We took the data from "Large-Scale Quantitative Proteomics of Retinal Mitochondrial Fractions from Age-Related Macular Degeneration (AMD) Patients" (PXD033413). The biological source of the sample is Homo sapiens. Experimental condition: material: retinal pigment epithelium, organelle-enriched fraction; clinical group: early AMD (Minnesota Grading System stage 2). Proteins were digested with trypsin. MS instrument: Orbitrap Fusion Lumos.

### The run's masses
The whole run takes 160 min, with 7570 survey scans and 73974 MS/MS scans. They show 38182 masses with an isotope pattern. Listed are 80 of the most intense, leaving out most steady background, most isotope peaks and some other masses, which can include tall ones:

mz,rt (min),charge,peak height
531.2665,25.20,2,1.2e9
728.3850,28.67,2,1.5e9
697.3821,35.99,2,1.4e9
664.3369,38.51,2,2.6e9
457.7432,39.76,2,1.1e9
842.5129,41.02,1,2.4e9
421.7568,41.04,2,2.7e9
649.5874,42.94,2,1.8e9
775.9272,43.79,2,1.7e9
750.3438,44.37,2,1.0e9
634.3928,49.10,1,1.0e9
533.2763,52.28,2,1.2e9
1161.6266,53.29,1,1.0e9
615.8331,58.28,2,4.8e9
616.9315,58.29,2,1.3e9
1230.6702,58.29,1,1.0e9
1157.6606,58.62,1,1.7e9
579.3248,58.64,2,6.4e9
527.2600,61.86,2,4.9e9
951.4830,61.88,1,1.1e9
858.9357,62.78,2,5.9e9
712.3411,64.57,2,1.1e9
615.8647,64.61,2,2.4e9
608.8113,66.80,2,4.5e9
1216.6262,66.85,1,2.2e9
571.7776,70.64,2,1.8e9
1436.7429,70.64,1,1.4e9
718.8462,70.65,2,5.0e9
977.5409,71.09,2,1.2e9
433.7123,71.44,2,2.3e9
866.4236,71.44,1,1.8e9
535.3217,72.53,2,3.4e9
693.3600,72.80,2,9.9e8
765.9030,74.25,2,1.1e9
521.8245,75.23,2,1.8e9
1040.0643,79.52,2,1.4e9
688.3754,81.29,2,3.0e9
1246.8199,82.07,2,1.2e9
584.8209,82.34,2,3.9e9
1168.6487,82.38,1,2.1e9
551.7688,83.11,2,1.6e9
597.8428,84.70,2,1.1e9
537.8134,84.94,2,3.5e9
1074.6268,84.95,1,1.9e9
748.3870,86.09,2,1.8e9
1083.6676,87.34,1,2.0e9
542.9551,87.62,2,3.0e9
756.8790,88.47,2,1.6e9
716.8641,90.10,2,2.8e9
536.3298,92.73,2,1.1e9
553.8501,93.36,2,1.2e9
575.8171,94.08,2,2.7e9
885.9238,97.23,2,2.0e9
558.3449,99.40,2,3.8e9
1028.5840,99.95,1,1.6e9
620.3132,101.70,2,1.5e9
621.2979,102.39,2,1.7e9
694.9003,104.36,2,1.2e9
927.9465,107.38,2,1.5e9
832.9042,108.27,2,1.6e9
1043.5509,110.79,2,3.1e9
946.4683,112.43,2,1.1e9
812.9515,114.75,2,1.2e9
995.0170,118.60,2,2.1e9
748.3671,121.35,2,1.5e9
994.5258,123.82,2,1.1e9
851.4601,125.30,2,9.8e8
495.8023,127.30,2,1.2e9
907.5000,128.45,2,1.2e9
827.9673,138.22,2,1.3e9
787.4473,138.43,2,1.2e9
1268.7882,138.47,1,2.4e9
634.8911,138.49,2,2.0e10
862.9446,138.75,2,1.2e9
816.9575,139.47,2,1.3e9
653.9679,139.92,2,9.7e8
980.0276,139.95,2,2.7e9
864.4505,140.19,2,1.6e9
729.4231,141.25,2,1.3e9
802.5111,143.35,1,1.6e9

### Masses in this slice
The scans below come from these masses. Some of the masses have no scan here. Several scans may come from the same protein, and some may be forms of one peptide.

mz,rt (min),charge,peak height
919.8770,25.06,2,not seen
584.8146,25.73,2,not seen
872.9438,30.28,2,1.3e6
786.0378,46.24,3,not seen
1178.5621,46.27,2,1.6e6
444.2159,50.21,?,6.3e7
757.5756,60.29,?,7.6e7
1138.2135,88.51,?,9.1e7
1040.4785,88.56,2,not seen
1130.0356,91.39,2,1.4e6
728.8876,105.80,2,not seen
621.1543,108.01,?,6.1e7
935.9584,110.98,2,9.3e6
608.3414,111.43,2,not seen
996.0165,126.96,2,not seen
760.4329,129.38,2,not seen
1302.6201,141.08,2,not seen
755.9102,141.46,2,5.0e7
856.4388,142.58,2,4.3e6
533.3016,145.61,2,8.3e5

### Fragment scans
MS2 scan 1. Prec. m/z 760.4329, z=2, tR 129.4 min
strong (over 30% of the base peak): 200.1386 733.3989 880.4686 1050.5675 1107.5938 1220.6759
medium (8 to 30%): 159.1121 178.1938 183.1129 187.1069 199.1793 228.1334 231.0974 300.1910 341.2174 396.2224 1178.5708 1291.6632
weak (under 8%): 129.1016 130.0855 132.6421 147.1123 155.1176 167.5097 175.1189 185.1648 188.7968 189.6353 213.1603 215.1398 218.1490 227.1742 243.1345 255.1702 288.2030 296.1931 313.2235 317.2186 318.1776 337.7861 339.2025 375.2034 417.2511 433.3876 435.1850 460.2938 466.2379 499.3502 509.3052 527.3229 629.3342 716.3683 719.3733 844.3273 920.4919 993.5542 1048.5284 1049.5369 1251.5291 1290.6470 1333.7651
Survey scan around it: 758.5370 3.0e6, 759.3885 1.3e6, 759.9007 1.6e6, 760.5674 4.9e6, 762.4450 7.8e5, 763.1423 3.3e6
Putative IDs: {"SVIIGGLFPGIQYR": "near certain"}
Peak annotations: 159.1121 [a2], 175.1189 [y1], 185.1648 [VI-CO internal], 187.1069 [b2], 199.1793 [II-CO internal], 213.1603 [VI internal], 227.1742 [II internal], 228.1334 [IGG internal], 300.1910 [b3], 341.2174 [IIGG internal], 375.2034 [GGLF internal], 396.2224 [PGIQ internal], 466.2379 [y3], 509.3052 [b6-H2O], 527.3229 [b6], 716.3683 [y6-NH3], 733.3989 [y6], 880.4686 [y7], 993.5542 [y8], 1050.5675 [y9], 1107.5938 [y10], 1220.6759 [y11], 1333.7651 [y12]

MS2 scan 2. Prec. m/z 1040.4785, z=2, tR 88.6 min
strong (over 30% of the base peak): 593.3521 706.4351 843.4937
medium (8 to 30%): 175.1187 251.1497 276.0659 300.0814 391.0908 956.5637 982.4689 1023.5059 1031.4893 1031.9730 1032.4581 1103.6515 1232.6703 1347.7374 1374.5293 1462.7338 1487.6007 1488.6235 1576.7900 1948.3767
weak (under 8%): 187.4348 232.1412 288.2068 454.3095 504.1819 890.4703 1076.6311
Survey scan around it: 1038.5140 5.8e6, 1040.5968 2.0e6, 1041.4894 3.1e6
Putative IDs: {"DC(+57.02)DINDDEFLHLPAHLR": "near certain"}
Peak annotations: 175.1187 [y1], 251.1497 [LH internal], 276.0659 [b2], 288.2068 [y2], 391.0908 [b3], 504.1819 [b4], 593.3521 [y5], 706.4351 [y6], 843.4937 [y7], 956.5637 [y8], 1031.4893 [parent-H2O^2], 1031.9730 [parent-NH3^2], 1103.6515 [y9], 1232.6703 [y10], 1347.7374 [y11], 1374.5293 [b11], 1462.7338 [y12], 1487.6007 [b12], 1576.7900 [y13]

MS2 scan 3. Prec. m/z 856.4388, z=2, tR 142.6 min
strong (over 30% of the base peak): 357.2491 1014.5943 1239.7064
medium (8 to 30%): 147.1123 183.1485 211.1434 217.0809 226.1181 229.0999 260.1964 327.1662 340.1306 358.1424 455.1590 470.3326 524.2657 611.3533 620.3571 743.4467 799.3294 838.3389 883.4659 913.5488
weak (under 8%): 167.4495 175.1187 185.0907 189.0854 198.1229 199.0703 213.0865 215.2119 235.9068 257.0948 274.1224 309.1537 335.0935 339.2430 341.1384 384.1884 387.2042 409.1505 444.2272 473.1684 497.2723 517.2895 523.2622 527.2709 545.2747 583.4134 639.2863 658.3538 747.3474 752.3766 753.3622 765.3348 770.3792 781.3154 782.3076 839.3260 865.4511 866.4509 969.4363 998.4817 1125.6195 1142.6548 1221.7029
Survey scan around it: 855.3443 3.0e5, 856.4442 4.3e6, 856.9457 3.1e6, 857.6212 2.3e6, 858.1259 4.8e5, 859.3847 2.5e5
Putative IDs: {"C(+39.99)ITDPQTGLC(+57.02)LLPLK": "likely"}
Peak annotations: 147.1123 [y1], 183.1485 [LP-CO internal], 185.0907 [DP-CO internal], 189.0854 [TD-CO internal], 198.1229 [PQ-CO internal], 199.0703 [TD-H2O internal], 211.1434 [LP internal], 213.0865 [DP internal], 217.0809 [TD internal], 226.1181 [PQ internal], 229.0999 [a2], 257.0948 [b2], 260.1964 [y2], 274.1224 [LC(+57.02) internal], 309.1537 [PQT-H2O internal], 327.1662 [PQT internal], 340.1306 [b3-H2O], 357.2491 [y3], 358.1424 [b3], 384.1884 [PQTG internal], 387.2042 [LC(+57.02)L internal], 444.2272 [GLC(+57.02)L internal], 455.1590 [b4-H2O], 470.3326 [y4], 473.1684 [b4], 497.2723 [PQTGL internal], 583.4134 [y5], 611.3533 [y11-H2O^2], 620.3571 [y11^2], 743.4467 [y6], 781.3154 [b7-H2O], 782.3076 [b7-NH3], 799.3294 [b7], 838.3389 [b8-H2O], 839.3260 [b8-NH3], 913.5488 [y8], 969.4363 [b9], 1014.5943 [y9], 1125.6195 [y10-NH3], 1142.6548 [y10], 1221.7029 [y11-H2O], 1239.7064 [y11]

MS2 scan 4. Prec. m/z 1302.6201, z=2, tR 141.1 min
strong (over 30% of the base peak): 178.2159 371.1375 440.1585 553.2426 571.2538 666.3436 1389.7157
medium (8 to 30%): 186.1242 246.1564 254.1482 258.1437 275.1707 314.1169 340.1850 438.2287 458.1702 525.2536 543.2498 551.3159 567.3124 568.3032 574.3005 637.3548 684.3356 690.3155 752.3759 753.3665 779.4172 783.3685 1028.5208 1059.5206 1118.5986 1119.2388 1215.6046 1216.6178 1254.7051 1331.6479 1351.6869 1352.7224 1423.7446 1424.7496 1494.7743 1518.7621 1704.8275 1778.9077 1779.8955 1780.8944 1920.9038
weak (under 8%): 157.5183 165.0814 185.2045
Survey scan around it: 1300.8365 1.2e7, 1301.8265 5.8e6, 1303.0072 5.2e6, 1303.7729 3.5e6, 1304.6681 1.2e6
Putative IDs: {"C(+39.99)AVGSILSEGEESPSPELIDLYQK": "likely"}
Peak annotations: 258.1437 [y2-NH3], 275.1707 [y2], 314.1169 [b3], 340.1850 [PEL internal], 371.1375 [b4], 438.2287 [y3], 440.1585 [b5-H2O], 458.1702 [b5], 551.3159 [y4], 553.2426 [b6-H2O], 571.2538 [b6], 637.3548 [PSPELI internal], 666.3436 [y5], 684.3356 [b7], 753.3665 [b8-H2O], 779.4172 [y6], 1118.5986 [y9], 1389.7157 [y12], 1518.7621 [y13], 1704.8275 [y15], 1920.9038 [y17]

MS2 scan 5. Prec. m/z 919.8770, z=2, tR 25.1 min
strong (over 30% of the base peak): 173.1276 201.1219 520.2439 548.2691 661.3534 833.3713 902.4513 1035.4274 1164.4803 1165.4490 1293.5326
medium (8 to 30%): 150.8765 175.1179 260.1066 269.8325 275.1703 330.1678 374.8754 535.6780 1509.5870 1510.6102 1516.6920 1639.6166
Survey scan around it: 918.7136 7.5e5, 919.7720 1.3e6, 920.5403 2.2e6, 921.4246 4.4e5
Putative IDs: {"SLETDEEDSPSEGNSSR": "near certain"}
Peak annotations: 173.1276 [a2], 175.1179 [y1], 201.1219 [b2], 330.1678 [b3], 520.2439 [y5], 833.3713 [y8], 1035.4274 [y10], 1164.4803 [y11], 1293.5326 [y12], 1509.5870 [y14]

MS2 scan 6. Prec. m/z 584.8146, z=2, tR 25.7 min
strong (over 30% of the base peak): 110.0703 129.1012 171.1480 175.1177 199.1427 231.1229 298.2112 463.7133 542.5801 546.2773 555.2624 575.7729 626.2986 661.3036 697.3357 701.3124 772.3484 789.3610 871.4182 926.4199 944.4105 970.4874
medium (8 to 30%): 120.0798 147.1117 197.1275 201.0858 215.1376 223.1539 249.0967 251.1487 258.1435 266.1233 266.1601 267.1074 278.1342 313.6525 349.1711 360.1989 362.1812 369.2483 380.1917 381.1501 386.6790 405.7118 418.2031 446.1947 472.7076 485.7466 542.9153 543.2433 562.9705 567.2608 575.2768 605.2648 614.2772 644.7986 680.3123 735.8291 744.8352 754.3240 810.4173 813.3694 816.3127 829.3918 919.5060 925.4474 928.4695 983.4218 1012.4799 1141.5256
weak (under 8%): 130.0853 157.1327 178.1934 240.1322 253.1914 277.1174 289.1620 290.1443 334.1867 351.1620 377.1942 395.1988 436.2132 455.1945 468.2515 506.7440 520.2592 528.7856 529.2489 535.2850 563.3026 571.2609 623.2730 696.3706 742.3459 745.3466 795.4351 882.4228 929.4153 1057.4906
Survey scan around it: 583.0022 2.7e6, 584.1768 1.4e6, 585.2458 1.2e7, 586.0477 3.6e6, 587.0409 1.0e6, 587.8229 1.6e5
Putative IDs: {"VVVVASAAHC(+57.02)R": "near certain"}
Peak annotations: 110.0703 [H immonium], 171.1480 [a2], 175.1177 [y1], 199.1427 [b2], 240.1322 [VAS-H2O internal], 258.1435 [VAS internal], 298.2112 [b3], 351.1620 [y6^2], 369.2483 [VVVA internal], 386.6790 [y7^2], 436.2132 [y8^2], 485.7466 [y9^2], 535.2850 [y10^2], 543.2433 [y4], 614.2772 [y5], 701.3124 [y6], 772.3484 [y7], 871.4182 [y8], 970.4874 [y9]
Apparently also in the isolation window: KHEAFESDLAAHQDR (3+, m/z 585.28): 266.1601 [b2], 290.1443 [y2], 418.2031 [y3], 555.2624 [y4], 626.2986 [y5], 697.3357 [y6], 742.3459 [b6], 810.4173 [y7], 925.4474 [y8], 944.4105 [b8], 1012.4799 [y9], 1057.4906 [b9], 1141.5256 [y10]

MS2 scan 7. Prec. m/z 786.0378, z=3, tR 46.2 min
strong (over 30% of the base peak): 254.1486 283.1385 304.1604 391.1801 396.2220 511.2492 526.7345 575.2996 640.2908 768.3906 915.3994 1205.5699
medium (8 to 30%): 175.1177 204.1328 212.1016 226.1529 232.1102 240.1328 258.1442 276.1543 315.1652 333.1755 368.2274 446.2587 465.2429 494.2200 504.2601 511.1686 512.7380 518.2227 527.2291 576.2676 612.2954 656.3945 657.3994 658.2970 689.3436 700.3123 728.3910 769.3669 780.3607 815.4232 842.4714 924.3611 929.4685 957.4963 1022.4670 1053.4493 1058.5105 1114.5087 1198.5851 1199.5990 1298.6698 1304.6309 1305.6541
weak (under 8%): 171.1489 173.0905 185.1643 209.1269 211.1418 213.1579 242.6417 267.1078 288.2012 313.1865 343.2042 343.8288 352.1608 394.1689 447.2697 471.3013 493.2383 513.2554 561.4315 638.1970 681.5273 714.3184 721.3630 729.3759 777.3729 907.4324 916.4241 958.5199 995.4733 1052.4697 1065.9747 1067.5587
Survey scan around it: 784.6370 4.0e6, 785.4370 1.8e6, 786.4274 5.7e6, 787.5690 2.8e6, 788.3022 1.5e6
Putative IDs: {"KPSTEGGEEHVFENSPVLDER": "near certain"}
Peak annotations: 175.1177 [y1], 209.1269 [b2-NH3], 226.1529 [b2], 304.1604 [y2], 313.1865 [b3], 396.2220 [b4-H2O], 465.2429 [y8^2], 518.2227 [b10-NH3^2], 526.7345 [b10^2], 576.2676 [b11^2], 640.2908 [b7-NH3], 714.3184 [b13^2], 721.3630 [y12^2], 728.3910 [y6], 777.3729 [y13-NH3^2], 780.3607 [parent-NH3^3], 815.4232 [y7], 907.4324 [y16^2], 915.3994 [b9], 929.4685 [y8], 1022.4670 [y18^2], 1052.4697 [b10], 1058.5105 [y9], 1065.9747 [y19^2], 1114.5087 [y20^2], 1205.5699 [y10], 1304.6309 [y11]

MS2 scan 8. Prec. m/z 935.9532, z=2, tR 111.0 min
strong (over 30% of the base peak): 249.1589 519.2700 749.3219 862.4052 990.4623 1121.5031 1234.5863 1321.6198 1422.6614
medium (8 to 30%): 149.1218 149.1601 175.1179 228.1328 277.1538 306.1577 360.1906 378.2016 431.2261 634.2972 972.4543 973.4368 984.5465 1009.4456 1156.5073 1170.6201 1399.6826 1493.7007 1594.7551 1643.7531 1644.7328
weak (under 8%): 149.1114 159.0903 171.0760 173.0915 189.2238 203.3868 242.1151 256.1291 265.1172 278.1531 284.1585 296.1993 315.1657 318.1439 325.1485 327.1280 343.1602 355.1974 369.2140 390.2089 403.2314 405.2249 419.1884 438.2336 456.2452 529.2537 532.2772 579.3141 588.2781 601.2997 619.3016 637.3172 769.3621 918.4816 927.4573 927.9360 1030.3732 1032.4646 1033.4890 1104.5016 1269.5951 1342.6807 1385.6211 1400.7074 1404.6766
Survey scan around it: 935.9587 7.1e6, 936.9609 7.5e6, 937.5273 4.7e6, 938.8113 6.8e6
Putative IDs: {"LYTATSLMQIDDNVMR": "near certain"}
Peak annotations: 173.0915 [TA internal], 175.1179 [y1], 249.1589 [a2], 265.1172 [YT internal], 277.1538 [b2], 306.1577 [y2], 360.1906 [b3-H2O], 378.2016 [b3], 405.2249 [y3], 431.2261 [b4-H2O], 519.2700 [y4], 532.2772 [b5-H2O], 619.3016 [b6-H2O], 634.2972 [y5], 637.3172 [b6], 749.3219 [y6], 862.4052 [y7], 972.4543 [y8-H2O], 973.4368 [y8-NH3], 990.4623 [y8], 1121.5031 [y9], 1234.5863 [y10], 1321.6198 [y11], 1422.6614 [y12], 1493.7007 [y13], 1594.7551 [y14]

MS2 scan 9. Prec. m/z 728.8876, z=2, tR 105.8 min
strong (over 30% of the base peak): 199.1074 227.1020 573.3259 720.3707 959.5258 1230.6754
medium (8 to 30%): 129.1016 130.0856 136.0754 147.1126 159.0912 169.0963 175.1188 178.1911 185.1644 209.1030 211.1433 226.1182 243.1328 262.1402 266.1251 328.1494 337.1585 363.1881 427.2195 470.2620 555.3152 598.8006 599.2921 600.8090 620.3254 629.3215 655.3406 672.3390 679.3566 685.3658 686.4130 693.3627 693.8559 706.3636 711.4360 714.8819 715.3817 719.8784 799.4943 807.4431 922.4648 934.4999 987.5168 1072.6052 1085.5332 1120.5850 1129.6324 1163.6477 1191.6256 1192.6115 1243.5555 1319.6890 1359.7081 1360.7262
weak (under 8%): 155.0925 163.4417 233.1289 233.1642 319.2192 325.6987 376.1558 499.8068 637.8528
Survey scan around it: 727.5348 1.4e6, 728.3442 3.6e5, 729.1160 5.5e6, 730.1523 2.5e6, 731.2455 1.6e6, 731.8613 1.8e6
Putative IDs: {"PETGLC(+57.02)LLPLTDK": "near certain"}
Peak annotations: 129.1016 [y1-H2O], 130.0856 [y1-NH3], 147.1126 [y1], 199.1074 [a2], 211.1433 [LP internal], 227.1020 [b2], 262.1402 [y2], 328.1494 [b3], 363.1881 [y3], 427.2195 [PLTD internal], 555.3152 [y5-H2O], 573.3259 [y5], 686.4130 [y6], 719.8784 [parent-H2O^2], 720.3707 [parent-NH3^2], 799.4943 [y7], 959.5258 [y8], 1072.6052 [y9], 1129.6324 [y10], 1230.6754 [y11], 1359.7081 [y12]

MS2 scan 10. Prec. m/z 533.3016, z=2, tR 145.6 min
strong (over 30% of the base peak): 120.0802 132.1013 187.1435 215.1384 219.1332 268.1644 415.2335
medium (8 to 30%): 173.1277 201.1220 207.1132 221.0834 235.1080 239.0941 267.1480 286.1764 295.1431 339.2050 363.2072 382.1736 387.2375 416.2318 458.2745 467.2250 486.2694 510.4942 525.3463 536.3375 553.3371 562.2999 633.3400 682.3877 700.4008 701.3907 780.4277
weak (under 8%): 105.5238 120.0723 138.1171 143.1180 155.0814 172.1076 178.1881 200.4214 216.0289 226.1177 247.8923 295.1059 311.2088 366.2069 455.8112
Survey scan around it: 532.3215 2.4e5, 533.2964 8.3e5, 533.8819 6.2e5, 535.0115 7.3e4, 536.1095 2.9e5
Putative IDs: {"TLAPGLFFSL": "near certain"}
Peak annotations: 120.0802 [F immonium], 132.1013 [y1], 155.0814 [PG internal], 187.1435 [a2], 201.1220 [y2-H2O], 207.1132 [FS-CO internal], 215.1384 [b2], 219.1332 [y2], 226.1177 [APG internal], 235.1080 [FS internal], 267.1480 [FF-CO internal], 268.1644 [b3-H2O], 286.1764 [b3], 295.1431 [FF internal], 382.1736 [FFS internal], 415.2335 [PGLF internal], 553.3371 [b6], 562.2999 [PGLFF internal], 682.3877 [b7-H2O], 700.4008 [b7], 780.4277 [y7]

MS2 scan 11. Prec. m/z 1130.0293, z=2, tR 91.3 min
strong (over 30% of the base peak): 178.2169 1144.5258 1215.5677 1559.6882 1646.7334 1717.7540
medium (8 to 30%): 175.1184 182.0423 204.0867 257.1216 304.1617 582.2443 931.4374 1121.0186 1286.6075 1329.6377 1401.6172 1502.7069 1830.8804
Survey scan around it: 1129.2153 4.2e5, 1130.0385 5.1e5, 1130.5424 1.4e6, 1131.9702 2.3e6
Putative IDs: {"TAGAQLASGTDAAPEAWLEDER": "very likely"}
Peak annotations: 175.1184 [y1], 304.1617 [y2], 1121.0186 [parent-H2O^2], 1144.5258 [y9], 1215.5677 [y10], 1286.6075 [y11], 1401.6172 [y12], 1559.6882 [y14], 1646.7334 [y15], 1717.7540 [y16], 1830.8804 [y17]

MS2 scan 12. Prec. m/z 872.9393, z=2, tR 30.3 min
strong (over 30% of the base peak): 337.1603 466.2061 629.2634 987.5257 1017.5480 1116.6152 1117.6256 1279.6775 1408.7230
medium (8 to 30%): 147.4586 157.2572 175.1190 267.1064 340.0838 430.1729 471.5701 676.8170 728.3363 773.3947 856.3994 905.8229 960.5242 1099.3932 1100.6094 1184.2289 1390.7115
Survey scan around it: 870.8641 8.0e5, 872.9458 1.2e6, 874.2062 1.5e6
Putative IDs: {"AQHEYVGPTTNFRPK": "very likely"}
Peak annotations: 267.1064 [HE internal], 337.1603 [b3], 430.1729 [HEY internal], 466.2061 [b4], 629.2634 [b5], 728.3363 [b6], 773.3947 [y13^2], 960.5242 [y8], 1017.5480 [y9], 1116.6152 [y10], 1117.6256 [y10 isotope], 1279.6775 [y11], 1390.7115 [y12-H2O], 1408.7230 [y12]

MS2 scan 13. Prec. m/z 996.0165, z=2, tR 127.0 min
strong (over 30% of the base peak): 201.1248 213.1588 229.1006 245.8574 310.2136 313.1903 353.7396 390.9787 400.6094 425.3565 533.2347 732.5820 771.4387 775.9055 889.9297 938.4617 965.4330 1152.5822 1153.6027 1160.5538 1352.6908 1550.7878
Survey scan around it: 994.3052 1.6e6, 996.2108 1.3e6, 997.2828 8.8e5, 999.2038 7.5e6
Putative IDs: {"VLPMPTSIGIFLDC(+57.02)DKGK": "very likely"}
Peak annotations: 201.1248 [SI internal], 213.1588 [b2], 229.1006 [PM internal], 310.2136 [b3], 775.9055 [y14^2], 889.9297 [y16^2], 965.4330 [y8-NH3], 1152.5822 [y10], 1352.6908 [y12], 1550.7878 [y14]

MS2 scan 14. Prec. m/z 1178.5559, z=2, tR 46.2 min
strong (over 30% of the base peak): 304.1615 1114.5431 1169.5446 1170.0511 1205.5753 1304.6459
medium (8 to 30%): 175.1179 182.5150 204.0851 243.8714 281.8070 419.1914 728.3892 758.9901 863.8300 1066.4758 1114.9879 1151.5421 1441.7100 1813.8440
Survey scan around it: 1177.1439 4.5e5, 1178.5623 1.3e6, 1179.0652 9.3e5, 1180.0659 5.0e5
Same neutral mass as scan 7, at another charge and at about the same time. The peaks in common include scan 7's y1, y2, y6, y10 and y11.
Putative IDs: {"KPSTEGGEEHVFENSPVLDER": "very likely"}
Peak annotations: 175.1179 [y1], 304.1615 [y2], 419.1914 [y3], 728.3892 [y6], 1151.5421 [b11], 1169.5446 [parent-H2O^2], 1170.0511 [parent-NH3^2], 1205.5753 [y10], 1304.6459 [y11], 1441.7100 [y12], 1813.8440 [y16]

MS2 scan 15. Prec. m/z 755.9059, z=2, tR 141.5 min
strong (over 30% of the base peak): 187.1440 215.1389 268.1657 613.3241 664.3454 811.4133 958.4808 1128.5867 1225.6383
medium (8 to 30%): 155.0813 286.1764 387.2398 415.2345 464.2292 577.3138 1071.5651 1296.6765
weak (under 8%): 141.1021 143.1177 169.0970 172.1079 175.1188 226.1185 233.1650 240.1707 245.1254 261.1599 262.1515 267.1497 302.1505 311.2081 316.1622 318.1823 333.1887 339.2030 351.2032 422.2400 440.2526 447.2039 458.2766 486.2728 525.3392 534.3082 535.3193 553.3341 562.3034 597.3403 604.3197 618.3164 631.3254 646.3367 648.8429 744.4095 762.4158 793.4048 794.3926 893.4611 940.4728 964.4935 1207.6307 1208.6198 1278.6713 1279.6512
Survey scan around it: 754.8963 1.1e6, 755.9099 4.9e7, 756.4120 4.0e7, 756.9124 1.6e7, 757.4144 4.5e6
Compared with scan 10, this peptide measures about 445.21 Da heavier. Shared peaks include scan 10's b2, b3 and b6. Shifted by that mass: scan 10's y1 to 577.3138 (y5 here), y2 to 664.3454 (y6 here), y7 to 1225.6383 (y11 here).
Putative IDs: {"TLAPGLFFSLMASR": "near certain"}
Peak annotations: 141.1021 [AP-CO internal], 155.0813 [PG internal], 169.0970 [AP internal], 175.1188 [y1], 187.1440 [a2], 215.1389 [b2], 226.1185 [APG internal], 233.1650 [LF-CO internal], 245.1254 [y2-NH3], 261.1599 [LF internal], 262.1515 [y2], 268.1657 [b3-H2O], 286.1764 [b3], 316.1622 [y3-NH3], 318.1823 [GLF internal], 333.1887 [y3], 339.2030 [LAPG internal], 415.2345 [PGLF internal], 422.2400 [b5-H2O], 440.2526 [b5], 447.2039 [y4-NH3], 464.2292 [y4], 525.3392 [a6], 535.3193 [b6-H2O], 553.3341 [b6], 562.3034 [PGLFF internal], 577.3138 [y5], 604.3197 [y11-H2O^2], 613.3241 [y11^2], 646.3367 [y6-H2O], 648.8429 [y12^2], 664.3454 [y6], 793.4048 [y7-H2O], 794.3926 [y7-NH3], 811.4133 [y7], 940.4728 [y8-H2O], 958.4808 [y8], 1071.5651 [y9], 1128.5867 [y10], 1207.6307 [y11-H2O], 1208.6198 [y11-NH3], 1225.6383 [y11], 1278.6713 [y12-H2O], 1279.6512 [y12-NH3], 1296.6765 [y12]

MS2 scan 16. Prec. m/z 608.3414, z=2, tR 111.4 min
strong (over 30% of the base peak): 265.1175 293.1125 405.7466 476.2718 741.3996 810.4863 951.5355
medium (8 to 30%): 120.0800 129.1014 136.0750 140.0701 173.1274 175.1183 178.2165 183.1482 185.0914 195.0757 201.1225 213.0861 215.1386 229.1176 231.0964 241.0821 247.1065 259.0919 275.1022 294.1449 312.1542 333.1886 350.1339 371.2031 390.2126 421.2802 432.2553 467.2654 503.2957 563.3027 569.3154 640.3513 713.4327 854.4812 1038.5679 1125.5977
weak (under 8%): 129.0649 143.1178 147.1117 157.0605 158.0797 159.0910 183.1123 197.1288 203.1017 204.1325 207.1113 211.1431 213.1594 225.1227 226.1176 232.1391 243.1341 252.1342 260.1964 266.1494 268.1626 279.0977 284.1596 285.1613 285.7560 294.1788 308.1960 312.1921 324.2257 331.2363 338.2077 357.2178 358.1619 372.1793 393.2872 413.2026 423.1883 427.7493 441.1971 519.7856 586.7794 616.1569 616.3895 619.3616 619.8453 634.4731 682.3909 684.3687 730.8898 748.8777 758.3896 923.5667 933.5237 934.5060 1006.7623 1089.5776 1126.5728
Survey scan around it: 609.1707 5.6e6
Putative IDs: {"EYIPPLIWGK": "near certain"}
Peak annotations: 129.1014 [y1-H2O], 136.0750 [Y immonium], 147.1117 [y1], 159.0910 [W immonium], 204.1325 [y2], 265.1175 [a2], 275.1022 [b2-H2O], 293.1125 [b2], 308.1960 [IPP internal], 324.2257 [PLI internal], 357.2178 [y6^2], 390.2126 [y3], 405.7466 [y7^2], 421.2802 [IPPL internal], 503.2957 [y4], 713.4327 [y6], 810.4863 [y7], 923.5667 [y8]

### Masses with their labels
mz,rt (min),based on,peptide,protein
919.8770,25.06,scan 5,SLETDEEDSPSEGNSSR,PLCE1
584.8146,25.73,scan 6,VVVVASAAHC(+57.02)R,DHRS13
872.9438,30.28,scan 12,AQHEYVGPTTNFRPK,TRIM36
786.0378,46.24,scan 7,KPSTEGGEEHVFENSPVLDER,SASH1
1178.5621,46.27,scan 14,KPSTEGGEEHVFENSPVLDER,SASH1
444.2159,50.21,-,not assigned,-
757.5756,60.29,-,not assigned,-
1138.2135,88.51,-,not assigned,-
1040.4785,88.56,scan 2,DC(+57.02)DINDDEFLHLPAHLR,TIMM29
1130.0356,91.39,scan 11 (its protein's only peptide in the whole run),TAGAQLASGTDAAPEAWLEDER,C1orf226 (rests on one peptide)
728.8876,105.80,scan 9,PETGLC(+57.02)LLPLTDK,PLEC
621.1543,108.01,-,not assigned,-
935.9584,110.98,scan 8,LYTATSLMQIDDNVMR,ABHD2
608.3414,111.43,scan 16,EYIPPLIWGK,ABHD2
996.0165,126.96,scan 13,VLPMPTSIGIFLDC(+57.02)DKGK,TRIM36
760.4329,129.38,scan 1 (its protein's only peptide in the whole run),SVIIGGLFPGIQYR,ROBO2 (rests on one peptide)
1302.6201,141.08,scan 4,C(+39.99)AVGSILSEGEESPSPELIDLYQK (uncertain),"TEX264, if the peptide is right"
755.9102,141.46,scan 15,TLAPGLFFSLMASR,DHRS7B
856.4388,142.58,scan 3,C(+39.99)ITDPQTGLC(+57.02)LLPLK (uncertain),"PLEC, if the peptide is right"
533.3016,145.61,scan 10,TLAPGLFFSL,DHRS7B

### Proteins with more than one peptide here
- Scans 8 and 16: 2 peptides of Monoacylglycerol lipase ABHD2 (ABHD2, P08910). These scans cover residues 65-74 and 294-309 of its 425 residues.
- Scans 10 and 15: 2 peptides of Dehydrogenase/reductase SDR family member 7B (DHRS7B, Q6IAN0). These scans cover residues 302-315 of its 325 residues.
- Scans 12 and 13: 2 peptides of E3 ubiquitin-protein ligase TRIM36 (TRIM36, Q9NQ86). These scans cover residues 194-208 and 659-676 of its 728 residues.